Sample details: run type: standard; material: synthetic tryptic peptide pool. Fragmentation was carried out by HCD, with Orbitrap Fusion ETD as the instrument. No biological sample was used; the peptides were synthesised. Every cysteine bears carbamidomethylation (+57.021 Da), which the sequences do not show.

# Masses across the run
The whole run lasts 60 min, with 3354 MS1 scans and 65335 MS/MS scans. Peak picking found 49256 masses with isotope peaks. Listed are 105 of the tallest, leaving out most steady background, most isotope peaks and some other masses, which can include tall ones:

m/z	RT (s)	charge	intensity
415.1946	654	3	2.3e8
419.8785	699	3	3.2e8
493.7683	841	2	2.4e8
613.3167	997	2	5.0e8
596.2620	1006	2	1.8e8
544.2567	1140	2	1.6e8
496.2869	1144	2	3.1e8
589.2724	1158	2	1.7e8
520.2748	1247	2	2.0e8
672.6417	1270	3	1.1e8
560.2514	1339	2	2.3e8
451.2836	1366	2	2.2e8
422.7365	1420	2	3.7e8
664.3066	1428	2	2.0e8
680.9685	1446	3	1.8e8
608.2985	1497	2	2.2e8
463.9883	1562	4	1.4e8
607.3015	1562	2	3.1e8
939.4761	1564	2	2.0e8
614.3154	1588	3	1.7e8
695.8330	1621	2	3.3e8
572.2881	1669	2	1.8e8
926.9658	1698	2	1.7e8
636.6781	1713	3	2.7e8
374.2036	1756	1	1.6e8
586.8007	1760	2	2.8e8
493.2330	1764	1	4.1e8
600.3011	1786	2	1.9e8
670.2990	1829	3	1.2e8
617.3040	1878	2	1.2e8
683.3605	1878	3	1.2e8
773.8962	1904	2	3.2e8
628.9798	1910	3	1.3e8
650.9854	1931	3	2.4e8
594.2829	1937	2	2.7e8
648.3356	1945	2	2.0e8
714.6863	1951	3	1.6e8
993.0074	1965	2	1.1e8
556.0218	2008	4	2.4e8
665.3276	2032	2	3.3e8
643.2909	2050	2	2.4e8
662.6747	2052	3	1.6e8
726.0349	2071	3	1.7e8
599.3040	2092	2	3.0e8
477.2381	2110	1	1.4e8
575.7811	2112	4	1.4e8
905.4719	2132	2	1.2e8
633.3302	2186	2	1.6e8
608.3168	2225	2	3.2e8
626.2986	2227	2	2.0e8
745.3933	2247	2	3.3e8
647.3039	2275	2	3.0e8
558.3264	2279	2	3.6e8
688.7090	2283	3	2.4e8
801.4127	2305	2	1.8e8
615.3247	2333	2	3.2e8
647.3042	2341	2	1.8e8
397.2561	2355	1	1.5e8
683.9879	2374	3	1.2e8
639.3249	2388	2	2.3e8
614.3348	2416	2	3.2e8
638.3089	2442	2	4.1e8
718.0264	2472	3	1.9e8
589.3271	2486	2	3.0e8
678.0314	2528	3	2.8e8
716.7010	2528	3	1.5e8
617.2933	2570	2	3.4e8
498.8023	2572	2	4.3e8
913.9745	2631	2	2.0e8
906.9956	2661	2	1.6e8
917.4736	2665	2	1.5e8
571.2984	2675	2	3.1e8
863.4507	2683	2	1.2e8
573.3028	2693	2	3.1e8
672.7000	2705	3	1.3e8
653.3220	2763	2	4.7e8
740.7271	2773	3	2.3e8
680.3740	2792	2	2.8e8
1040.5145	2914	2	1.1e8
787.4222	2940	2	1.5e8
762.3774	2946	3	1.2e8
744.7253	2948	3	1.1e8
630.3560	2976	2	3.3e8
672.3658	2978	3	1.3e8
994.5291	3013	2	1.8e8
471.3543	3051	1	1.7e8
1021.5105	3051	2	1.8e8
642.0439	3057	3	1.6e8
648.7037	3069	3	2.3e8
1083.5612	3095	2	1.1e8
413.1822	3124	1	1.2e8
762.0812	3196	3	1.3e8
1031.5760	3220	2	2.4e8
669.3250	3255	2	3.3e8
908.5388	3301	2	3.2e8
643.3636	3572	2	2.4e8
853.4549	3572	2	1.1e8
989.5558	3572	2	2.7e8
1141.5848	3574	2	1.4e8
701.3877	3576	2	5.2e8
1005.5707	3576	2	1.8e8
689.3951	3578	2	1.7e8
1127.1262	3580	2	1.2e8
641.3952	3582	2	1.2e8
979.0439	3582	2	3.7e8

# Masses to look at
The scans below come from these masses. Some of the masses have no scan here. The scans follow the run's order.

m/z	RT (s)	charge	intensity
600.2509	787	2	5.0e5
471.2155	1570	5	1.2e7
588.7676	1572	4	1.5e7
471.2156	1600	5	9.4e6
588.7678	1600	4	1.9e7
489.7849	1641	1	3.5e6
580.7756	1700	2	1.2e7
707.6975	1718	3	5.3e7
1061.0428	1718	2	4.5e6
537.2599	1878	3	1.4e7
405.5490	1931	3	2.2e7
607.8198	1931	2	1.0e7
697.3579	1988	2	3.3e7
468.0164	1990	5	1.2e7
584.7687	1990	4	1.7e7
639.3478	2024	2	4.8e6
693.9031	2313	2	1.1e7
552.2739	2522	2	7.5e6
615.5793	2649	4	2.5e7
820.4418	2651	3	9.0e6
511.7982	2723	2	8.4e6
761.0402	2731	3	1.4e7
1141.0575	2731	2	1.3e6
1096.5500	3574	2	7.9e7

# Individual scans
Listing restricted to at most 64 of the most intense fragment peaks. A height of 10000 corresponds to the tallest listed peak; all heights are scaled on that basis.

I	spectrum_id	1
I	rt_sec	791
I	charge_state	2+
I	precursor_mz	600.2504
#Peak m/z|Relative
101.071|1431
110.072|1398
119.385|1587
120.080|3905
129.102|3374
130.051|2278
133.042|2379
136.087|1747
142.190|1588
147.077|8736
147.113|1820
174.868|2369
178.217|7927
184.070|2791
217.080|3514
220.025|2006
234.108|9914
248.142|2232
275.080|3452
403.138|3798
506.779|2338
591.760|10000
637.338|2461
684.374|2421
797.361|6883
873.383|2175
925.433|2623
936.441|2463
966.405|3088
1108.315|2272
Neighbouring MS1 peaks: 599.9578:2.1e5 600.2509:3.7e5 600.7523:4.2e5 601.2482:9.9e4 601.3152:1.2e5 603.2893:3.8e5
Top hit: CNQCGKAFSQ
Probability: 0.99
Assignments: 101.071 is Imm-Q, 120.080 is Imm-F, 130.051 is y1-NH3, 133.042 is a1, 147.077 is y1, 217.080 is y2-NH3, 234.108 is y2, 275.080 is b2, 403.138 is b3, 637.338 is y6, 797.361 is y7, 925.433 is y8, 966.405 is b8

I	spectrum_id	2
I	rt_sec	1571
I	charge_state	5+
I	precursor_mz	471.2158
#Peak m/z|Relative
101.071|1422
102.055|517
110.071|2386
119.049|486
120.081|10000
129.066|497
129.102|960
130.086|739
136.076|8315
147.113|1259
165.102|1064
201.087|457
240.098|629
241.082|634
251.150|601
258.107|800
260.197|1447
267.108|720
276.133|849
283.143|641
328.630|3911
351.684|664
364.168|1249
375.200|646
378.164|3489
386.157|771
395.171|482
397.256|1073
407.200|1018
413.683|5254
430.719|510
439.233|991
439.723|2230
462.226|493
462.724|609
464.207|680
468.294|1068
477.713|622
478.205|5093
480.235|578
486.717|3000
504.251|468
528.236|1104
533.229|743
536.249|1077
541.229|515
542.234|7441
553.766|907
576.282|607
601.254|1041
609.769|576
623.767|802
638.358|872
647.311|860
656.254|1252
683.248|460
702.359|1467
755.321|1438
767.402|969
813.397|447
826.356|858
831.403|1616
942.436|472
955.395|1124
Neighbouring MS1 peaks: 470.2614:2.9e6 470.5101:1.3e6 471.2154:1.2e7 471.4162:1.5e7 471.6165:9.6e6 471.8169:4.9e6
Top hit: HEHHDVAEQYFQESM(+15.99)AHLK
Probability: 0.99
Assignments: 101.071 is Imm-Q, 102.055 is Imm-E, 110.071 is Imm-H, 120.081 is Imm-F, 129.102 is y1-H2O, 130.086 is y1-NH3, 136.076 is Imm-Y, 147.113 is y1, 201.087 is AE internal, 240.098 is EQ-H2O internal, 251.150 is HL internal, 258.107 is EQ internal, 260.197 is y2, 267.108 is b2, 276.133 is FQ internal, 328.630 is b5(2+), 351.684 is y6(2+), 378.164 is b6(2+), 386.157 is b3-H2O, 397.256 is y3, 407.200 is y7-H2O(2+), 413.683 is b7(2+), 468.294 is y4, 478.205 is b8(2+), 480.235 is y8(2+), 541.229 is b4, 542.234 is b9(2+), 553.766 is y9(2+), 623.767 is b10(2+), 638.358 is y6-CH4SO, 656.254 is b5, 702.359 is y6, 755.321 is b6, 767.402 is y7-CH4SO, 813.397 is y7-H2O, 826.356 is b7, 831.403 is y7, 942.436 is y8-NH3, 955.395 is b8

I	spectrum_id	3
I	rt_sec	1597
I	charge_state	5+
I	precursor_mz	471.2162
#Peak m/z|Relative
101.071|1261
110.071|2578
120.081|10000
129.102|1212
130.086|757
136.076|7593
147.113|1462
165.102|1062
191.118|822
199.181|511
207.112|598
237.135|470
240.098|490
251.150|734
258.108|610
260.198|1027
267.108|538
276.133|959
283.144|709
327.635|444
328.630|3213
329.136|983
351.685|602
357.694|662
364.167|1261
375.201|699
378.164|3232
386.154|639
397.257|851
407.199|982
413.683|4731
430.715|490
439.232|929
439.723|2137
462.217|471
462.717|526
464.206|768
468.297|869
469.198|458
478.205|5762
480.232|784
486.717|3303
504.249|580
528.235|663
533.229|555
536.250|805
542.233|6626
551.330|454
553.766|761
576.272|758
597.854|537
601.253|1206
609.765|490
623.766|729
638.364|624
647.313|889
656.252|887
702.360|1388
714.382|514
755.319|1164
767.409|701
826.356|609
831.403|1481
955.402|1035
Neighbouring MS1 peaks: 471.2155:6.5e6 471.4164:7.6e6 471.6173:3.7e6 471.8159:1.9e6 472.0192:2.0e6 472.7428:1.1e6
The same precursor as scan 2 and at about the same time. The peaks in common include scan 2's y2, y3, y4, y6, y6(2+), y7, y8(2+) and y9(2+).
Top hit: HEHHDVAEQYFQESM(+15.99)AHLK
Probability: 0.99
Assignments: 101.071 is Imm-Q, 110.071 is Imm-H, 120.081 is Imm-F, 129.102 is y1-H2O, 130.086 is y1-NH3, 136.076 is Imm-Y, 147.113 is y1, 240.098 is EQ-H2O internal, 251.150 is HL internal, 258.108 is EQ internal, 260.198 is y2, 267.108 is b2, 276.133 is FQ internal, 328.630 is b5(2+), 329.136 is b5(2+) iso1, 351.685 is y6(2+), 378.164 is b6(2+), 386.154 is b3-H2O, 397.257 is y3, 407.199 is y7-H2O(2+), 413.683 is b7(2+), 468.297 is y4, 469.198 is b8-H2O(2+), 478.205 is b8(2+), 480.232 is y8(2+), 542.233 is b9(2+), 551.330 is y5-CH4SO, 553.766 is y9(2+), 623.766 is b10(2+), 638.364 is y6-CH4SO, 656.252 is b5, 702.360 is y6, 755.319 is b6, 767.409 is y7-CH4SO, 826.356 is b7, 831.403 is y7, 955.402 is b8

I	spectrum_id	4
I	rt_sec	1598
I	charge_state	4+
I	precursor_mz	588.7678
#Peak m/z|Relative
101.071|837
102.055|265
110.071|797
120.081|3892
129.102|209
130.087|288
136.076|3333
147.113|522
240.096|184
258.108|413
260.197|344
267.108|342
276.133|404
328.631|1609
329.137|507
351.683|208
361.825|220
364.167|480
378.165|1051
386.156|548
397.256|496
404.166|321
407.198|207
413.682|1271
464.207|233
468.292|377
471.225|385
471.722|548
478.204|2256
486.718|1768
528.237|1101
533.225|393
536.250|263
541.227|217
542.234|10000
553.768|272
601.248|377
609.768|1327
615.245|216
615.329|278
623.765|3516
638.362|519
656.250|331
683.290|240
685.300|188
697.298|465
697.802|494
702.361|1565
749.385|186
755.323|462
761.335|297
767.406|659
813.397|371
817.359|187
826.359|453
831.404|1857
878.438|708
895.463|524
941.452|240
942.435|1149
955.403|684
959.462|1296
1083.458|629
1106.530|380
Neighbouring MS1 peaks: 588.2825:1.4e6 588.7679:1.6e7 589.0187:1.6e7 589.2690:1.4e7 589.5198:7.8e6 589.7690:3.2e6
The same neutral mass as scan 2, at another charge and at about the same time. Shared peaks include scan 2's y1, y2, y3, y4, y6, y6(2+), y7 and y9(2+).
Top hit: HEHHDVAEQYFQESM(+15.99)AHLK
Probability: 0.99
Assignments: 101.071 is Imm-Q, 102.055 is Imm-E, 110.071 is Imm-H, 120.081 is Imm-F, 129.102 is y1-H2O, 130.087 is y1-NH3, 136.076 is Imm-Y, 147.113 is y1, 240.096 is EQ-H2O internal, 258.108 is EQ internal, 260.197 is y2, 267.108 is b2, 276.133 is FQ internal, 328.631 is b5(2+), 329.137 is b5(2+) iso1, 351.683 is y6(2+), 361.825 is b9(3+), 378.165 is b6(2+), 386.156 is b3-H2O, 397.256 is y3, 404.166 is b3, 407.198 is y7-H2O(2+), 413.682 is b7(2+), 468.292 is y4, 471.225 is y8-H2O(2+), 471.722 is y8-NH3(2+), 478.204 is b8(2+), 533.225 is b9-H2O(2+), 541.227 is b4, 542.234 is b9(2+), 553.768 is y9(2+), 615.329 is y5, 623.765 is b10(2+), 638.362 is y6-CH4SO, 656.250 is b5, 697.298 is b11(2+), 697.802 is b11(2+) iso1, 702.361 is y6, 755.323 is b6, 761.335 is b12(2+), 767.406 is y7-CH4SO, 813.397 is y7-H2O, 826.359 is b7, 831.404 is y7, 895.463 is y8-CH4SO, 941.452 is y8-H2O, 942.435 is y8-NH3, 955.403 is b8, 959.462 is y8, 1083.458 is b9, 1106.530 is y9

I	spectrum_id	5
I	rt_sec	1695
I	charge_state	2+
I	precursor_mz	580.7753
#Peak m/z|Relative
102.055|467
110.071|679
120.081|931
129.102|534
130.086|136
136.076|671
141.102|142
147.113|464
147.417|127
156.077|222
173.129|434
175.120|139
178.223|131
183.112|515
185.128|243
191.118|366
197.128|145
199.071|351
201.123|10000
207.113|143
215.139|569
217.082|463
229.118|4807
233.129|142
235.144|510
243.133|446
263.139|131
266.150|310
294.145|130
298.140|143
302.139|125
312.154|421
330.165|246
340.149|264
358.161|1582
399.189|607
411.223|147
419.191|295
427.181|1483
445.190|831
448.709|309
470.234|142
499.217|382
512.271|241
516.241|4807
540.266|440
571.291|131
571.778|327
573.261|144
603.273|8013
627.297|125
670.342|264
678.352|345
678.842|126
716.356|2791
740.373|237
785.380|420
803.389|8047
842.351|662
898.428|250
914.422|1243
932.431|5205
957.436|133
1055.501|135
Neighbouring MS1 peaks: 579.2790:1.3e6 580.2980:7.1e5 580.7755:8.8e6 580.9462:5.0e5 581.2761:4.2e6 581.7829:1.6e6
Top hit: DLESLSPRED
Probability: 0.99
Assignments: 102.055 is Imm-E, 199.071 is ES-H2O internal, 201.123 is a2, 215.139 is LE-CO internal, 217.082 is ES internal, 229.118 is b2, 243.133 is LE internal, 302.139 is y5(2+), 330.165 is a3, 340.149 is b3-H2O, 358.161 is b3, 419.191 is y3, 427.181 is b4-H2O, 445.190 is b4, 470.234 is SPRE internal, 499.217 is y4-NH3, 516.241 is y4, 540.266 is b5-H2O, 603.273 is y5, 627.297 is b6-H2O, 716.356 is y6, 785.380 is y7-H2O, 803.389 is y7, 914.422 is y8-H2O, 932.431 is y8

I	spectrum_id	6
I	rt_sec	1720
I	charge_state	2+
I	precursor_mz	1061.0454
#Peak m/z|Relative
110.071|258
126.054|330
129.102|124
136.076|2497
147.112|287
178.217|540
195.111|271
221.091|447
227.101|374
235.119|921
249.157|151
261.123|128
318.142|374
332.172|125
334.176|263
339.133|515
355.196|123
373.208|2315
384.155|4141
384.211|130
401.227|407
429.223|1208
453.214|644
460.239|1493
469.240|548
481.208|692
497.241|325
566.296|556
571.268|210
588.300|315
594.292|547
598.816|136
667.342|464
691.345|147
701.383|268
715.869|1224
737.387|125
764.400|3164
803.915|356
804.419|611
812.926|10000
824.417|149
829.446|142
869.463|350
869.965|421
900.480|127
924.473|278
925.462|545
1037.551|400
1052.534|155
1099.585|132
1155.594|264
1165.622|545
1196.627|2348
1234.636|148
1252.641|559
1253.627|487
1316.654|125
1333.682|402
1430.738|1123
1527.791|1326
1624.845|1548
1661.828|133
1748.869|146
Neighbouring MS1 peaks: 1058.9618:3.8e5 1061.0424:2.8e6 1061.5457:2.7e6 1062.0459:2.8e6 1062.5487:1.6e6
Top hit: YGYLPPPHPAQAQLQSPEK
Probability: 0.99
Assignments: 110.071 is Imm-H, 129.102 is y1-H2O, 136.076 is Imm-Y, 147.112 is y1, 195.111 is PP internal, 221.091 is b2, 227.101 is PE internal, 235.119 is PH internal, 332.172 is PPH internal, 334.176 is GYL internal, 355.196 is y3-H2O, 373.208 is y3, 384.155 is b3, 429.223 is PPPH internal, 460.239 is y4, 469.240 is a4, 497.241 is b4, 566.296 is a5, 571.268 is y5-NH3, 588.300 is y5, 594.292 is b5, 598.816 is y11(2+), 667.342 is y12(2+), 691.345 is b6, 701.383 is y6, 715.869 is y13(2+), 764.400 is y14(2+), 803.915 is y15-H2O(2+), 804.419 is y15-NH3(2+), 812.926 is y15(2+), 829.446 is y7, 869.463 is y16(2+), 869.965 is y16(2+) iso1, 900.480 is y8, 925.462 is b8, 1052.534 is precursor-NH3(2+), 1099.585 is y10, 1196.627 is y11, 1316.654 is y12-NH3, 1333.682 is y12, 1430.738 is y13, 1527.791 is y14, 1624.845 is y15, 1661.828 is b15, 1748.869 is b16

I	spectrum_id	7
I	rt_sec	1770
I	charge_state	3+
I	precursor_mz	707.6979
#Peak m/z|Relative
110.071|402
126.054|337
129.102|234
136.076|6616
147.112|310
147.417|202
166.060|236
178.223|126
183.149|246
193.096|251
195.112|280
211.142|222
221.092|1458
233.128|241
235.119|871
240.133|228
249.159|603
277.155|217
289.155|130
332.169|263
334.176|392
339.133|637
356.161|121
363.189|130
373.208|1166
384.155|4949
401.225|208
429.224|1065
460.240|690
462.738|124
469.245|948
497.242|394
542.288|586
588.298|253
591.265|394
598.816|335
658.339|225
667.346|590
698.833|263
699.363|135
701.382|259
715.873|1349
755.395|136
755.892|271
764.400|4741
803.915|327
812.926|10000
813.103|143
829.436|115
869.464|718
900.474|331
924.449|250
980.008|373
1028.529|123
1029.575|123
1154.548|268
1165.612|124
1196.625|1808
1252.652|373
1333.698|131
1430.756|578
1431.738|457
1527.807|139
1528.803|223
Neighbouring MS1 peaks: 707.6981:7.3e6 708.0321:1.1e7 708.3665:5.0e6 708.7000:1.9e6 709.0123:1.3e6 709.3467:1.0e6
Same neutral mass as scan 6, at another charge. The peaks in common include scan 6's y8, y11, y11(2+), y12(2+), y13(2+), y14(2+), y15(2+) and y16(2+).
Top hit: YGYLPPPHPAQAQLQSPEK
Probability: 0.99
Assignments: 110.071 is Imm-H, 129.102 is y1-H2O, 136.076 is Imm-Y, 147.112 is y1, 183.149 is LP-CO internal, 193.096 is a2, 195.112 is PP internal, 211.142 is LP internal, 221.092 is b2, 235.119 is PH internal, 249.159 is YL-CO internal, 277.155 is YL internal, 332.169 is PPH internal, 334.176 is GYL internal, 356.161 is a3, 373.208 is y3, 384.155 is b3, 429.224 is PPPH internal, 460.240 is y4, 469.245 is a4, 497.242 is b4, 588.298 is y5, 598.816 is y11(2+), 658.339 is y12-H2O(2+), 667.346 is y12(2+), 701.382 is y6, 715.873 is y13(2+), 755.395 is y14-H2O(2+), 755.892 is y14-NH3(2+), 764.400 is y14(2+), 803.915 is y15-H2O(2+), 812.926 is y15(2+), 829.436 is y7, 869.464 is y16(2+), 900.474 is y8, 1028.529 is y9, 1196.625 is y11

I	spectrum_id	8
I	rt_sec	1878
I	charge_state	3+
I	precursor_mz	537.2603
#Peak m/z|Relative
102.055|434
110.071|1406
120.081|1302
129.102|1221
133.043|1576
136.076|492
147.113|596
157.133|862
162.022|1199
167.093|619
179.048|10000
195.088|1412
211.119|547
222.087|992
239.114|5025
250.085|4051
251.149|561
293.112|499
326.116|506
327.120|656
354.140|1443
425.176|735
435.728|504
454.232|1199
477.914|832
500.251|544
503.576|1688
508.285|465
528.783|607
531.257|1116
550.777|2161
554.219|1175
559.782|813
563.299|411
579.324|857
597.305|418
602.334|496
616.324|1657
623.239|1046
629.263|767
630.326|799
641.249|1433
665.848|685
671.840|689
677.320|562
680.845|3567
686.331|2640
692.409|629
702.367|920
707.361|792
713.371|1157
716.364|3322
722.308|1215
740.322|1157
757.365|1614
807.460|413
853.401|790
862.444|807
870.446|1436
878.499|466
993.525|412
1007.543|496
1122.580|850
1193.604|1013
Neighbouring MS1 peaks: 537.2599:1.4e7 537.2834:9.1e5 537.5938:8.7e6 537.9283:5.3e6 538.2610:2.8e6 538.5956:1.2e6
Top hit: THDAESVLKHLEAC
Probability: 0.99
Assignments: 102.055 is Imm-E, 110.071 is Imm-H, 133.043 is Imm-C(cam), 179.048 is y1, 211.119 is a2, 239.114 is b2, 250.085 is y2, 251.149 is HL internal, 354.140 is b3, 425.176 is b4, 435.728 is y7(2+), 503.576 is y13(3+), 508.285 is KHLE internal, 528.783 is y9(2+), 531.257 is precursor-H2O(3+), 550.777 is b10-H2O(2+), 554.219 is b5, 559.782 is b10(2+), 616.324 is b11(2+), 623.239 is b6-H2O, 629.263 is y5, 641.249 is b6, 671.840 is b12-H2O(2+), 677.320 is y12-H2O(2+), 680.845 is b12(2+), 686.331 is y12(2+), 707.361 is b13-H2O(2+), 716.364 is b13(2+), 722.308 is b7-H2O, 740.322 is b7, 757.365 is y6, 853.401 is b8, 870.446 is y7

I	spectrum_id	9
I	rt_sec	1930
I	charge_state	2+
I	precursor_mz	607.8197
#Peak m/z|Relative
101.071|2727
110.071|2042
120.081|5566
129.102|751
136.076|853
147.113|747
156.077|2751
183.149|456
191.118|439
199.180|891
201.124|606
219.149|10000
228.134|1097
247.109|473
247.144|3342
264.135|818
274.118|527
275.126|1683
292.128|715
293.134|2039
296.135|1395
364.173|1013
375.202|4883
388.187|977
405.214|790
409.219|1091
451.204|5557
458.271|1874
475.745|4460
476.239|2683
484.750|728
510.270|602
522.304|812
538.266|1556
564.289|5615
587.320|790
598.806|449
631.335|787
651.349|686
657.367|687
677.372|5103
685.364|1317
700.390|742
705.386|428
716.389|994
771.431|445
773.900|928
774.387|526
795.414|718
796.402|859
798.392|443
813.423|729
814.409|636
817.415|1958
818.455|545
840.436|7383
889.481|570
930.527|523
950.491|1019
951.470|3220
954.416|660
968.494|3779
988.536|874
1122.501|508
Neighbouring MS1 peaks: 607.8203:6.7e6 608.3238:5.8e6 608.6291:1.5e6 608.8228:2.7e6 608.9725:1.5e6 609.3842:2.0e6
Top hit: FVQYLISAHH
Probability: 0.99
Assignments: 101.071 is Imm-Q, 110.071 is Imm-H, 120.081 is Imm-F, 136.076 is Imm-Y, 156.077 is y1, 201.124 is IS internal, 219.149 is a2, 228.134 is VQ internal, 247.144 is b2, 264.135 is QY-CO internal, 275.126 is y2-H2O, 292.128 is QY internal, 293.134 is y2, 296.135 is SAH internal, 364.173 is y3, 375.202 is b3, 405.214 is QYL internal, 409.219 is ISAH internal, 451.204 is y4, 475.745 is y8-H2O(2+), 476.239 is y8-NH3(2+), 484.750 is y8(2+), 510.270 is a4, 538.266 is b4, 564.289 is y5, 651.349 is b5, 677.372 is y6, 840.436 is y7, 950.491 is y8-H2O, 951.470 is y8-NH3, 968.494 is y8

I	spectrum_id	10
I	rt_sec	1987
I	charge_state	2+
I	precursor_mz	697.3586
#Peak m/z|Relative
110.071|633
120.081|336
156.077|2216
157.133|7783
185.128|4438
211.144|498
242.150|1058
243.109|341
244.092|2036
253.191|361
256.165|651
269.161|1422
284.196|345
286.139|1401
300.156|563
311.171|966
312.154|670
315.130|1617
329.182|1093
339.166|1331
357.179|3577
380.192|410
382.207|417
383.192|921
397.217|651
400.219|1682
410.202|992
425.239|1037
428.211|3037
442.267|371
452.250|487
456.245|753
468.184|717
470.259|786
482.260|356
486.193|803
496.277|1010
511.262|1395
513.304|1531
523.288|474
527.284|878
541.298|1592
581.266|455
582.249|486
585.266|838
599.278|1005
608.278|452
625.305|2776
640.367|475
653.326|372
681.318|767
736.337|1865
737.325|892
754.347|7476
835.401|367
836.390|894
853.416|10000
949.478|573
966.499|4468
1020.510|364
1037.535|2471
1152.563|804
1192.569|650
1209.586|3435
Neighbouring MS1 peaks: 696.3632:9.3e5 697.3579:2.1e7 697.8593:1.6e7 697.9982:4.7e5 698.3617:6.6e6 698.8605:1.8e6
Top hit: ALGDALVENNQLH
Probability: 0.99
Assignments: 110.071 is Imm-H, 156.077 is y1, 157.133 is a2, 185.128 is b2, 242.150 is b3, 243.109 is NQ internal, 244.092 is EN internal, 269.161 is y2, 284.196 is ALV internal, 286.139 is LGD internal, 300.156 is DAL internal, 329.182 is a4, 339.166 is b4-H2O, 357.179 is b4, 380.192 is y3-NH3, 397.217 is y3, 400.219 is a5, 410.202 is b5-H2O, 428.211 is b5, 456.245 is LVEN internal, 486.193 is ENNQ internal, 511.262 is y4, 513.304 is a6, 523.288 is b6-H2O, 541.298 is b6, 608.278 is y5-NH3, 625.305 is y5, 640.367 is b7, 653.326 is y12-NH3(2+), 736.337 is y6-H2O, 737.325 is y6-NH3, 754.347 is y6, 835.401 is y7-H2O, 836.390 is y7-NH3, 853.416 is y7, 949.478 is y8-NH3, 966.499 is y8, 1020.510 is y9-NH3, 1037.535 is y9, 1152.563 is y10, 1192.569 is y11-NH3, 1209.586 is y11

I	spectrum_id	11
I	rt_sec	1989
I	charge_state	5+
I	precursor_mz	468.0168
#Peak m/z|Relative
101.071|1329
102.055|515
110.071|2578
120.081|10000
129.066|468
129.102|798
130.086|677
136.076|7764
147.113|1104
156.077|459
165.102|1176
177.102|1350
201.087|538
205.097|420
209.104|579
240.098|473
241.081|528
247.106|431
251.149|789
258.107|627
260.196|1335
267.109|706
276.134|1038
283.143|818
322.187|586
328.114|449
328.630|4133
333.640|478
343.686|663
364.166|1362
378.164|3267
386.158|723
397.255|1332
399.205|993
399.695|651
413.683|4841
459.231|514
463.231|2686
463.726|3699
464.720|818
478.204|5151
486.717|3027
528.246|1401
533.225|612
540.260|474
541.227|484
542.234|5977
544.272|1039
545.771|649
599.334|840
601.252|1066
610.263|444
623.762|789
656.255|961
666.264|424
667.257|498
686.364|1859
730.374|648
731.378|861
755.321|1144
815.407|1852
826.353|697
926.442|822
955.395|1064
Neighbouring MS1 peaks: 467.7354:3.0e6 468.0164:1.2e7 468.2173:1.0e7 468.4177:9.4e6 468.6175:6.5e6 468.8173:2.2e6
Against scan 4, the neutral mass is about 15.99 Da lighter. Shared peaks include that scan's b7(2+), b8, b8(2+), b9(2+), b10(2+), y1, y2 and y3. Shifted by that mass, divided by the ion's charge: scan 4's y5 to 599.334, y6 to 686.364, y6(2+) to 343.686, y7 to 815.407, y9(2+) to 545.771.
Top hit: HEHHDVAEQYFQESMAHLK
Probability: 0.99
Assignments: 101.071 is Imm-Q, 102.055 is Imm-E, 110.071 is Imm-H, 120.081 is Imm-F, 129.102 is y1-H2O, 130.086 is y1-NH3, 136.076 is Imm-Y, 147.113 is y1, 201.087 is AE internal, 209.104 is AH internal, 240.098 is EQ-H2O internal, 251.149 is HL internal, 258.107 is EQ internal, 260.196 is y2, 267.109 is b2, 276.134 is FQ internal, 322.187 is AHL internal, 328.630 is b5(2+), 343.686 is y6(2+), 378.164 is b6(2+), 386.158 is b3-H2O, 397.255 is y3, 399.205 is y7-H2O(2+), 399.695 is y7-NH3(2+), 413.683 is b7(2+), 463.231 is y8-H2O(2+), 463.726 is y8-NH3(2+), 478.204 is b8(2+), 533.225 is b9-H2O(2+), 541.227 is b4, 542.234 is b9(2+), 545.771 is y9(2+), 599.334 is y5, 623.762 is b10(2+), 656.255 is b5, 686.364 is y6, 755.321 is b6, 815.407 is y7, 826.353 is b7, 926.442 is y8-NH3, 955.395 is b8

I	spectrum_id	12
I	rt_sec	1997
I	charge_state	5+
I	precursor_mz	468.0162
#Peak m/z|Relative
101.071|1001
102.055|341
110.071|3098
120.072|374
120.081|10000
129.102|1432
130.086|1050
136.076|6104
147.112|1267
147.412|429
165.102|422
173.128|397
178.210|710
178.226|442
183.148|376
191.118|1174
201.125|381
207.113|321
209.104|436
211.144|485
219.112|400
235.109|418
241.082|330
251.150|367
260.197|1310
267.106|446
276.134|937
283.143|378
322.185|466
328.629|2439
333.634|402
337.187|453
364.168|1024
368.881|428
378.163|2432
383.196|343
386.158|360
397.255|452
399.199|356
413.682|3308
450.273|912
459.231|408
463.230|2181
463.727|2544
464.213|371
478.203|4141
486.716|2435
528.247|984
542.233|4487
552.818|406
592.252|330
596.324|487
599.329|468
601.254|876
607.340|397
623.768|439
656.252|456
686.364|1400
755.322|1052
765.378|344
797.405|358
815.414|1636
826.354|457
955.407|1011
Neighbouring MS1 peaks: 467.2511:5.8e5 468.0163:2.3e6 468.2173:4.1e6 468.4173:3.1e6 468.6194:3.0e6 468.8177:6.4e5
Same precursor as scan 11 and at about the same time. Recurring here: that scan's b9(2+), b10(2+), y1, y2, y3, y5, y6 and y7.
Top hit: HEHHDVAEQYFQESMAHLK
Probability: 0.99
Assignments: 101.071 is Imm-Q, 102.055 is Imm-E, 110.071 is Imm-H, 120.081 is Imm-F, 129.102 is y1-H2O, 130.086 is y1-NH3, 136.076 is Imm-Y, 147.112 is y1, 209.104 is AH internal, 251.150 is HL internal, 260.197 is y2, 267.106 is b2, 276.134 is FQ internal, 322.185 is AHL internal, 328.629 is b5(2+), 378.163 is b6(2+), 386.158 is b3-H2O, 397.255 is y3, 399.199 is y7-H2O(2+), 413.682 is b7(2+), 463.230 is y8-H2O(2+), 463.727 is y8-NH3(2+), 478.203 is b8(2+), 542.233 is b9(2+), 599.329 is y5, 623.768 is b10(2+), 656.252 is b5, 686.364 is y6, 755.322 is b6, 815.414 is y7, 826.354 is b7, 955.407 is b8

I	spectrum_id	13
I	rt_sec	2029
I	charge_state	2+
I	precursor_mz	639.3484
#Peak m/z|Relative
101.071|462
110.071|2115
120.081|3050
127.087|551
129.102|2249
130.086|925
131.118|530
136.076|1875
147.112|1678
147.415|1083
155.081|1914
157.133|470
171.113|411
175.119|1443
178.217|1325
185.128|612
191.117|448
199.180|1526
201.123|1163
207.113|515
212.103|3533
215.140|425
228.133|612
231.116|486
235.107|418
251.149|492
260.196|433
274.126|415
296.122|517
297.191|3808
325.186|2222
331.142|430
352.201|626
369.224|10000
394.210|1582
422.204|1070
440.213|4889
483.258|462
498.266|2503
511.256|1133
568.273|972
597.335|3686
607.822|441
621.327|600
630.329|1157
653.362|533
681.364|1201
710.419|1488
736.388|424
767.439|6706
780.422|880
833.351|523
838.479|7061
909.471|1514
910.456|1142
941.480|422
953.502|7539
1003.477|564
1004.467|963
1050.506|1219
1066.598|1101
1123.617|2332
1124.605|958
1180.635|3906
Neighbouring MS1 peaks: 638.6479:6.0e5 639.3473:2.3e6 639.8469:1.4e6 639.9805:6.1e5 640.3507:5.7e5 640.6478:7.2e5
Top hit: PGGLDAGLVEPPR
Probability: 0.99
Assignments: 127.087 is a2, 155.081 is b2, 171.113 is GL internal, 175.119 is y1, 212.103 is b3, 228.133 is GGL internal, 297.191 is a4, 325.186 is b4, 352.201 is y3-NH3, 369.224 is y3, 422.204 is b5-H2O, 440.213 is b5, 483.258 is a6, 498.266 is y4, 511.256 is b6, 568.273 is b7, 597.335 is y5, 653.362 is a8, 681.364 is b8, 710.419 is y6, 767.439 is y7, 780.422 is b9, 838.479 is y8, 909.471 is b10, 953.502 is y9, 1066.598 is y10, 1123.617 is y11, 1124.605 is y11 iso1, 1180.635 is y12

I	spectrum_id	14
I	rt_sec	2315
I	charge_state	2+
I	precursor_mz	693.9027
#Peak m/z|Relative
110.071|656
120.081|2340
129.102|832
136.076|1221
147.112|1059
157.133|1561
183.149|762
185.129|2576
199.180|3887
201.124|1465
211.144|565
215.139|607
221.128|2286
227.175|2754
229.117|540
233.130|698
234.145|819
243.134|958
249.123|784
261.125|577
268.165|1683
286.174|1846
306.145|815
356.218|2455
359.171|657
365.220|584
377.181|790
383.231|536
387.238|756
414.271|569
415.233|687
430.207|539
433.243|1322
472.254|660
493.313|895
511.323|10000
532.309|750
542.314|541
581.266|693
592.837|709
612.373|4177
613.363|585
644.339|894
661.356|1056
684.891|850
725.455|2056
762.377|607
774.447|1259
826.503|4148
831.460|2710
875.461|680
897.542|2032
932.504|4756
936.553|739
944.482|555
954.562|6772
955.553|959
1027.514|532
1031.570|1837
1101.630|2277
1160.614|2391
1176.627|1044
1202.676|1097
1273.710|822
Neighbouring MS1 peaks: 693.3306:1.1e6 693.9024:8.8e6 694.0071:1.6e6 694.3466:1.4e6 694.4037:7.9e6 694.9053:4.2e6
Top hit: IATFGATITPPAVK
Probability: 0.99
Assignments: 120.081 is Imm-F, 129.102 is y1-H2O, 147.112 is y1, 157.133 is a2, 185.129 is b2, 215.139 is TI internal, 221.128 is TF-CO internal, 249.123 is TF internal, 268.165 is b3-H2O, 286.174 is b3, 306.145 is TFG internal, 365.220 is PPAV internal, 377.181 is ATFG internal, 414.271 is y4, 415.233 is b4-H2O, 433.243 is b4, 472.254 is b5-H2O, 511.323 is y5, 542.314 is y11-H2O(2+), 592.837 is y12-H2O(2+), 612.373 is y6, 644.339 is b7-H2O, 684.891 is precursor-H2O(2+), 725.455 is y7, 826.503 is y8, 897.542 is y9, 936.553 is y10-H2O, 954.562 is y10, 955.553 is y10 iso1, 1101.630 is y11, 1202.676 is y12, 1273.710 is y13

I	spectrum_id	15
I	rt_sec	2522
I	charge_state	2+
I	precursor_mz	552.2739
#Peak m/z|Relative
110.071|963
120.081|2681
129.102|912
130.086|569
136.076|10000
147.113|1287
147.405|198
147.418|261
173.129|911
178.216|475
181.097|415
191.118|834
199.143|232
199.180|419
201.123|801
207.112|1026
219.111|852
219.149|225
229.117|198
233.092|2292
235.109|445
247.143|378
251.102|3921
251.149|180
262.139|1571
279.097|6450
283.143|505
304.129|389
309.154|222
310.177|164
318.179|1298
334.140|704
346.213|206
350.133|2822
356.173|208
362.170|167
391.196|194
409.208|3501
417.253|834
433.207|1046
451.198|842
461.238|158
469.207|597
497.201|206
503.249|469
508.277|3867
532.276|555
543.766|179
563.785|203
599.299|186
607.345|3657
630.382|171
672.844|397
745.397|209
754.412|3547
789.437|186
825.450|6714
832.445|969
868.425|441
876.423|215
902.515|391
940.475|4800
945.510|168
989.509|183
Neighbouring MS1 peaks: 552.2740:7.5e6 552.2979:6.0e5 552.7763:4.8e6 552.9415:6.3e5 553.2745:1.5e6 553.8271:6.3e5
Top hit: YDAFVVFDK
Probability: 0.99
Assignments: 120.081 is Imm-F, 129.102 is y1-H2O, 130.086 is y1-NH3, 136.076 is Imm-Y, 147.113 is y1, 191.118 is AF-CO internal, 199.143 is VV internal, 219.111 is AF internal, 219.149 is FV-CO internal, 247.143 is FV internal, 251.102 is a2, 262.139 is y2, 279.097 is b2, 318.179 is AFV internal, 334.140 is DAF internal, 346.213 is FVV internal, 350.133 is b3, 362.170 is VFD internal, 391.196 is y3-H2O, 409.208 is y3, 417.253 is AFVV internal, 433.207 is DAFV internal, 461.238 is VVFD internal, 469.207 is a4, 497.201 is b4, 508.277 is y4, 543.766 is precursor-NH3(2+), 607.345 is y5, 754.412 is y6, 825.450 is y7, 940.475 is y8

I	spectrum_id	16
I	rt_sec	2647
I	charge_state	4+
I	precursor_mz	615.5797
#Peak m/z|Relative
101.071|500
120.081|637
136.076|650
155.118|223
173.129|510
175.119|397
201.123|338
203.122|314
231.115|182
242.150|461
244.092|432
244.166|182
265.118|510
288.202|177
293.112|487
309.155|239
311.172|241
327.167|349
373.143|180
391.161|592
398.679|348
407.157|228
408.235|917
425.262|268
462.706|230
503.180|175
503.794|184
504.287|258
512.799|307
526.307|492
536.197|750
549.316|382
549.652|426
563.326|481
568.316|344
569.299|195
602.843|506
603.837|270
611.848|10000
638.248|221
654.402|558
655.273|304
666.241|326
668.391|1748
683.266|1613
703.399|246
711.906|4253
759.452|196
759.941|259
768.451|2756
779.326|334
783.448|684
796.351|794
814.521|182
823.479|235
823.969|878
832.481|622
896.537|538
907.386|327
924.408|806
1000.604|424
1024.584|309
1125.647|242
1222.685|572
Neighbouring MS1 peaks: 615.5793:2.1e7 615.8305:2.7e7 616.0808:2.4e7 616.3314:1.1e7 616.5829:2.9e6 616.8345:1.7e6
Top hit: YENEFLQLSLPTQLEKTHIR
Probability: 0.99
Assignments: 101.071 is Imm-Q, 120.081 is Imm-F, 136.076 is Imm-Y, 173.129 is LS-CO internal, 175.119 is y1, 201.123 is LS internal, 242.150 is LQ internal, 244.092 is EN internal, 265.118 is a2, 288.202 is y2, 293.112 is b2, 309.155 is PTQ-H2O internal, 327.167 is PTQ internal, 391.161 is NEF internal, 407.157 is b3, 408.235 is y10(3+), 425.262 is y3, 503.794 is y8-H2O(2+), 504.287 is y8-NH3(2+), 512.799 is y8(2+), 526.307 is y4, 536.197 is b4, 563.326 is y9(2+), 569.299 is PTQLE internal, 602.843 is y10-H2O(2+), 611.848 is y10(2+), 654.402 is y5, 655.273 is a5, 666.241 is b5-NH3, 668.391 is y11(2+), 683.266 is b5, 703.399 is y12-NH3(2+), 711.906 is y12(2+), 759.452 is y13-H2O(2+), 759.941 is y13-NH3(2+), 768.451 is y13(2+), 779.326 is b6-NH3, 783.448 is y6, 796.351 is b6, 823.479 is y14-H2O(2+), 823.969 is y14-NH3(2+), 832.481 is y14(2+), 896.537 is y7, 907.386 is b7-NH3, 924.408 is b7, 1024.584 is y8, 1125.647 is y9, 1222.685 is y10

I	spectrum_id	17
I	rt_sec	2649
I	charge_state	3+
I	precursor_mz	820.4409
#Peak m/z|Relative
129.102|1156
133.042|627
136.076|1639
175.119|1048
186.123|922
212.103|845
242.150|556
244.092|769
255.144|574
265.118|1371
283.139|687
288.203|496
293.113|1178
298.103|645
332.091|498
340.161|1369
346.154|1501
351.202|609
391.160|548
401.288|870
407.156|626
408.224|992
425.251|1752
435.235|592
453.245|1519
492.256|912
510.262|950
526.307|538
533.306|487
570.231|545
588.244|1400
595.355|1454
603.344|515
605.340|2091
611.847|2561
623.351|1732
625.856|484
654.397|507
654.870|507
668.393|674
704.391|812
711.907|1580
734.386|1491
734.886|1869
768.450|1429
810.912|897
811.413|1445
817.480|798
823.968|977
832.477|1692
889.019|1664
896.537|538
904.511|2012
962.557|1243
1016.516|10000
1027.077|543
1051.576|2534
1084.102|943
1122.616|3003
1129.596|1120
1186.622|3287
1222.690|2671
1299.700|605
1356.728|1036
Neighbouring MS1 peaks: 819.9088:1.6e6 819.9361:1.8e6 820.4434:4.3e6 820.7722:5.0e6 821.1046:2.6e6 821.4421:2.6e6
Same neutral mass as scan 16, at another charge and at about the same time. Shared peaks include that scan's y5, y7, y10, y10(2+), y11(2+), y12(2+), y13(2+) and y14(2+).
Top hit: YENEFLQLSLPTQLEKTHIR
Probability: 0.99
Assignments: 136.076 is Imm-Y, 175.119 is y1, 255.144 is y4-NH3(2+), 265.118 is a2, 288.203 is y2, 293.113 is b2, 391.160 is NEF internal, 407.156 is b3, 526.307 is y4, 611.847 is y10(2+), 654.397 is y5, 668.393 is y11(2+), 711.907 is y12(2+), 768.450 is y13(2+), 823.968 is y14-NH3(2+), 832.477 is y14(2+), 889.019 is y15(2+), 896.537 is y7, 962.557 is y16(2+), 1027.077 is y17(2+), 1084.102 is y18(2+), 1222.690 is y10

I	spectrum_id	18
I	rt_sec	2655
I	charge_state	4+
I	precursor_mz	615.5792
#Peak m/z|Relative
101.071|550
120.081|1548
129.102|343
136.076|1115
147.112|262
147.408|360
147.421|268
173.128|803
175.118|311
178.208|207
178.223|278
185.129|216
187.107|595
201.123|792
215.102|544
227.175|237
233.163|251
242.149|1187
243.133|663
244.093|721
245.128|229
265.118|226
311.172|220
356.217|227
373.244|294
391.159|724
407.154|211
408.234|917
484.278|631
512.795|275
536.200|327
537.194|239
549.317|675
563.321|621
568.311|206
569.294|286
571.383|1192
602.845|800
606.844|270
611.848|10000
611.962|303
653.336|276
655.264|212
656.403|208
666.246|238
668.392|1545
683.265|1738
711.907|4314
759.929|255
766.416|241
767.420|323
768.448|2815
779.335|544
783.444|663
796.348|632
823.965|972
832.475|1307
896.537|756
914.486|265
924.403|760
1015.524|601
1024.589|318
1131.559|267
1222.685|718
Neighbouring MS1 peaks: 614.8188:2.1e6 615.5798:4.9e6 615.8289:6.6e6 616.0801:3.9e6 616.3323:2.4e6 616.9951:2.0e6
The same precursor as scan 16 and at about the same time. The peaks in common include scan 16's y9(2+), y10, y10(2+), y10(3+), y11(2+), y12(2+), y13(2+) and y14(2+).
Top hit: YENEFLQLSLPTQLEKTHIR
Probability: 0.99
Assignments: 101.071 is Imm-Q, 120.081 is Imm-F, 136.076 is Imm-Y, 173.128 is LS-CO internal, 175.118 is y1, 201.123 is LS internal, 242.149 is LQ internal, 243.133 is LE internal, 244.093 is EN internal, 265.118 is a2, 391.159 is NEF internal, 407.154 is b3, 408.234 is y10(3+), 512.795 is y8(2+), 536.200 is b4, 537.194 is b4 iso1, 563.321 is y9(2+), 569.294 is PTQLE internal, 602.845 is y10-H2O(2+), 611.848 is y10(2+), 655.264 is a5, 666.246 is b5-NH3, 668.392 is y11(2+), 683.265 is b5, 711.907 is y12(2+), 759.929 is y13-NH3(2+), 766.416 is y6-NH3, 768.448 is y13(2+), 783.444 is y6, 796.348 is b6, 823.965 is y14-NH3(2+), 832.475 is y14(2+), 896.537 is y7, 924.403 is b7, 1024.589 is y8, 1222.685 is y10

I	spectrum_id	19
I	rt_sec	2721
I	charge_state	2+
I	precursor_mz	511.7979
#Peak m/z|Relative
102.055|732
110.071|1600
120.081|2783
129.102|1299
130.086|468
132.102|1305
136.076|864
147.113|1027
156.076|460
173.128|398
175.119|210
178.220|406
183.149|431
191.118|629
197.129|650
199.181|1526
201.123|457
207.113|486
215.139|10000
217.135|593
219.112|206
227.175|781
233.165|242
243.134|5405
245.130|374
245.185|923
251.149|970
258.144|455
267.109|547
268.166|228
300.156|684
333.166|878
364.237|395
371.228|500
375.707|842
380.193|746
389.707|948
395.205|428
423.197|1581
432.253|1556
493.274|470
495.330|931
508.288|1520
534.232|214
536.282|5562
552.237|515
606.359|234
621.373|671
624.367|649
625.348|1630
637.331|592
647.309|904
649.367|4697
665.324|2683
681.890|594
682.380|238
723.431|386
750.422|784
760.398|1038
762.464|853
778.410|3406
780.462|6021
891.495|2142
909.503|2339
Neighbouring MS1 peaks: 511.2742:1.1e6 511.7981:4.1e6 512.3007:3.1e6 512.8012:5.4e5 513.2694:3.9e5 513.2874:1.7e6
Top hit: LEGVEHLLL
Probability: 0.99
Assignments: 102.055 is Imm-E, 110.071 is Imm-H, 132.102 is y1, 215.139 is a2, 227.175 is y2-H2O, 243.134 is b2, 245.185 is y2, 251.149 is HL internal, 267.109 is EH internal, 300.156 is b3, 333.166 is b6(2+), 364.237 is HLL internal, 380.193 is EHL internal, 389.707 is b7(2+), 423.197 is GVEH internal, 493.274 is EHLL internal, 495.330 is y4, 606.359 is y5-H2O, 624.367 is y5, 637.331 is a6, 647.309 is b6-H2O, 665.324 is b6, 750.422 is a7, 760.398 is b7-H2O, 778.410 is b7, 780.462 is y7, 891.495 is b8, 909.503 is y8

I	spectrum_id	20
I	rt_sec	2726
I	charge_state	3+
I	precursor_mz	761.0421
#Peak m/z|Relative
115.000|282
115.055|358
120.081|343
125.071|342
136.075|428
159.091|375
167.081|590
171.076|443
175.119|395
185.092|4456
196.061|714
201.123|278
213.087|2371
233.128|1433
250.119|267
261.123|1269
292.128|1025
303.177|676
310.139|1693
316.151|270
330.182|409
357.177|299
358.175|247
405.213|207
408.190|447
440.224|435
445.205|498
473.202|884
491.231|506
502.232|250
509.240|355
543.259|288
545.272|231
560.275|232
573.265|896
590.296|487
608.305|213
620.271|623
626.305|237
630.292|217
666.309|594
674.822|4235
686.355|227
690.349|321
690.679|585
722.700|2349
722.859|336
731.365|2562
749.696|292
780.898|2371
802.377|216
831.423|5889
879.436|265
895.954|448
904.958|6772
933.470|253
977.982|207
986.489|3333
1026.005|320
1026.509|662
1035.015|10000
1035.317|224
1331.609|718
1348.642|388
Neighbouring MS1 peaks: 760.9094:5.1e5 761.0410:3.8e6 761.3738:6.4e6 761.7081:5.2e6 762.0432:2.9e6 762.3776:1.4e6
Top hit: DPPYFTVLPGWEYRQEAGR
Probability: 0.99
Assignments: 120.081 is Imm-F, 136.075 is Imm-Y, 159.091 is Imm-W, 175.119 is y1, 185.092 is a2, 201.123 is TV internal, 213.087 is b2, 233.128 is PY-CO internal, 261.123 is PY internal, 292.128 is b3-H2O, 303.177 is y3, 310.139 is b3, 358.175 is PPY internal, 408.190 is PYF internal, 440.224 is y7(2+), 445.205 is a4, 473.202 is b4, 509.240 is PYFT internal, 560.275 is y5, 608.305 is PYFTV internal, 620.271 is b5, 666.309 is y11-NH3(2+), 674.822 is y11(2+), 690.349 is y17(3+), 690.679 is y17(3+) iso1, 722.700 is y18(3+), 731.365 is y12(2+), 780.898 is y13(2+), 802.377 is b7-H2O, 831.423 is y14(2+), 879.436 is y7, 895.954 is y15-H2O(2+), 904.958 is y15(2+), 933.470 is b8, 977.982 is y16-NH3(2+), 986.489 is y16(2+), 1026.005 is y17-H2O(2+), 1026.509 is y17-NH3(2+), 1035.015 is y17(2+), 1331.609 is y11-NH3, 1348.642 is y11

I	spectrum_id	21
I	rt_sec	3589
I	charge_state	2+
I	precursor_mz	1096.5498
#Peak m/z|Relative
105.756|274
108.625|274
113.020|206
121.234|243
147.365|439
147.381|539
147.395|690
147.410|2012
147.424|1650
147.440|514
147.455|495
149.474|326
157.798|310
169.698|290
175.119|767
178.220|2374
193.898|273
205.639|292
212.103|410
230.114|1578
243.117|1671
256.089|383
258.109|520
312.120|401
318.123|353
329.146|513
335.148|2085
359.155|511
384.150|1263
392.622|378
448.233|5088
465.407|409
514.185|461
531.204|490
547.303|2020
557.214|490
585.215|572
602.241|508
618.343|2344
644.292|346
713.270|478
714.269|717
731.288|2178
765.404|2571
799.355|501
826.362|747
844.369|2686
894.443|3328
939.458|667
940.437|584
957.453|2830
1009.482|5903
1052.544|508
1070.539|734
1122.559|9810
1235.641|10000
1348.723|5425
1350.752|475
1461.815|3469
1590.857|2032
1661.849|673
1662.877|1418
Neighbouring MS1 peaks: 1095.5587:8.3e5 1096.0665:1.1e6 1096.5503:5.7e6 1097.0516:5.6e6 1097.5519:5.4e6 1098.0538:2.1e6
Top hit: GDTQEAELLILDEFAVLCR
Probability: 0.99
Assignments: 175.119 is y1, 212.103 is TQ-H2O internal, 230.114 is TQ internal, 256.089 is b3-H2O, 258.109 is QE internal, 318.123 is y2-NH3, 329.146 is QEA internal, 335.148 is y2, 359.155 is TQE internal, 384.150 is b4-H2O, 448.233 is y3, 514.185 is b5-NH3, 531.204 is b5, 547.303 is y4, 585.215 is b6-NH3, 602.241 is b6, 618.343 is y5, 713.270 is b7-H2O, 731.288 is b7, 765.404 is y6, 826.362 is b8-H2O, 844.369 is b8, 894.443 is y7, 940.437 is b9-NH3, 957.453 is b9, 1009.482 is y8, 1070.539 is b10, 1122.559 is y9, 1235.641 is y10, 1348.723 is y11, 1461.815 is y12, 1590.857 is y13

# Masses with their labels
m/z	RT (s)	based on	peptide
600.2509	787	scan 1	CNQCGKAFSQ
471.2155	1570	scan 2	HEHHDVAEQYFQESM(+15.99)AHLK
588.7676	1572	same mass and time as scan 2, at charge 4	HEHHDVAEQYFQESM(+15.99)AHLK
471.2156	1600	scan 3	HEHHDVAEQYFQESM(+15.99)AHLK
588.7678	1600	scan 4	HEHHDVAEQYFQESM(+15.99)AHLK
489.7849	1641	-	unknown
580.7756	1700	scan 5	DLESLSPRED
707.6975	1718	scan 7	YGYLPPPHPAQAQLQSPEK
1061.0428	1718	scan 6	YGYLPPPHPAQAQLQSPEK
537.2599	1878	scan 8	THDAESVLKHLEAC
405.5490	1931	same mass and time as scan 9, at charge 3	FVQYLISAHH
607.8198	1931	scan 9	FVQYLISAHH
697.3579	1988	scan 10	ALGDALVENNQLH
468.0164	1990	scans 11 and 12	HEHHDVAEQYFQESMAHLK
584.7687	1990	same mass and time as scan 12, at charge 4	HEHHDVAEQYFQESMAHLK
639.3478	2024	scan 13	PGGLDAGLVEPPR
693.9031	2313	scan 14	IATFGATITPPAVK
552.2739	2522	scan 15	YDAFVVFDK
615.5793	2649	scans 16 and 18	YENEFLQLSLPTQLEKTHIR
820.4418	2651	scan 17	YENEFLQLSLPTQLEKTHIR
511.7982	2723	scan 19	LEGVEHLLL
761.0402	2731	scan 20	DPPYFTVLPGWEYRQEAGR
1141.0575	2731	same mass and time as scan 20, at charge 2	DPPYFTVLPGWEYRQEAGR
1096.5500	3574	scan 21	GDTQEAELLILDEFAVLCR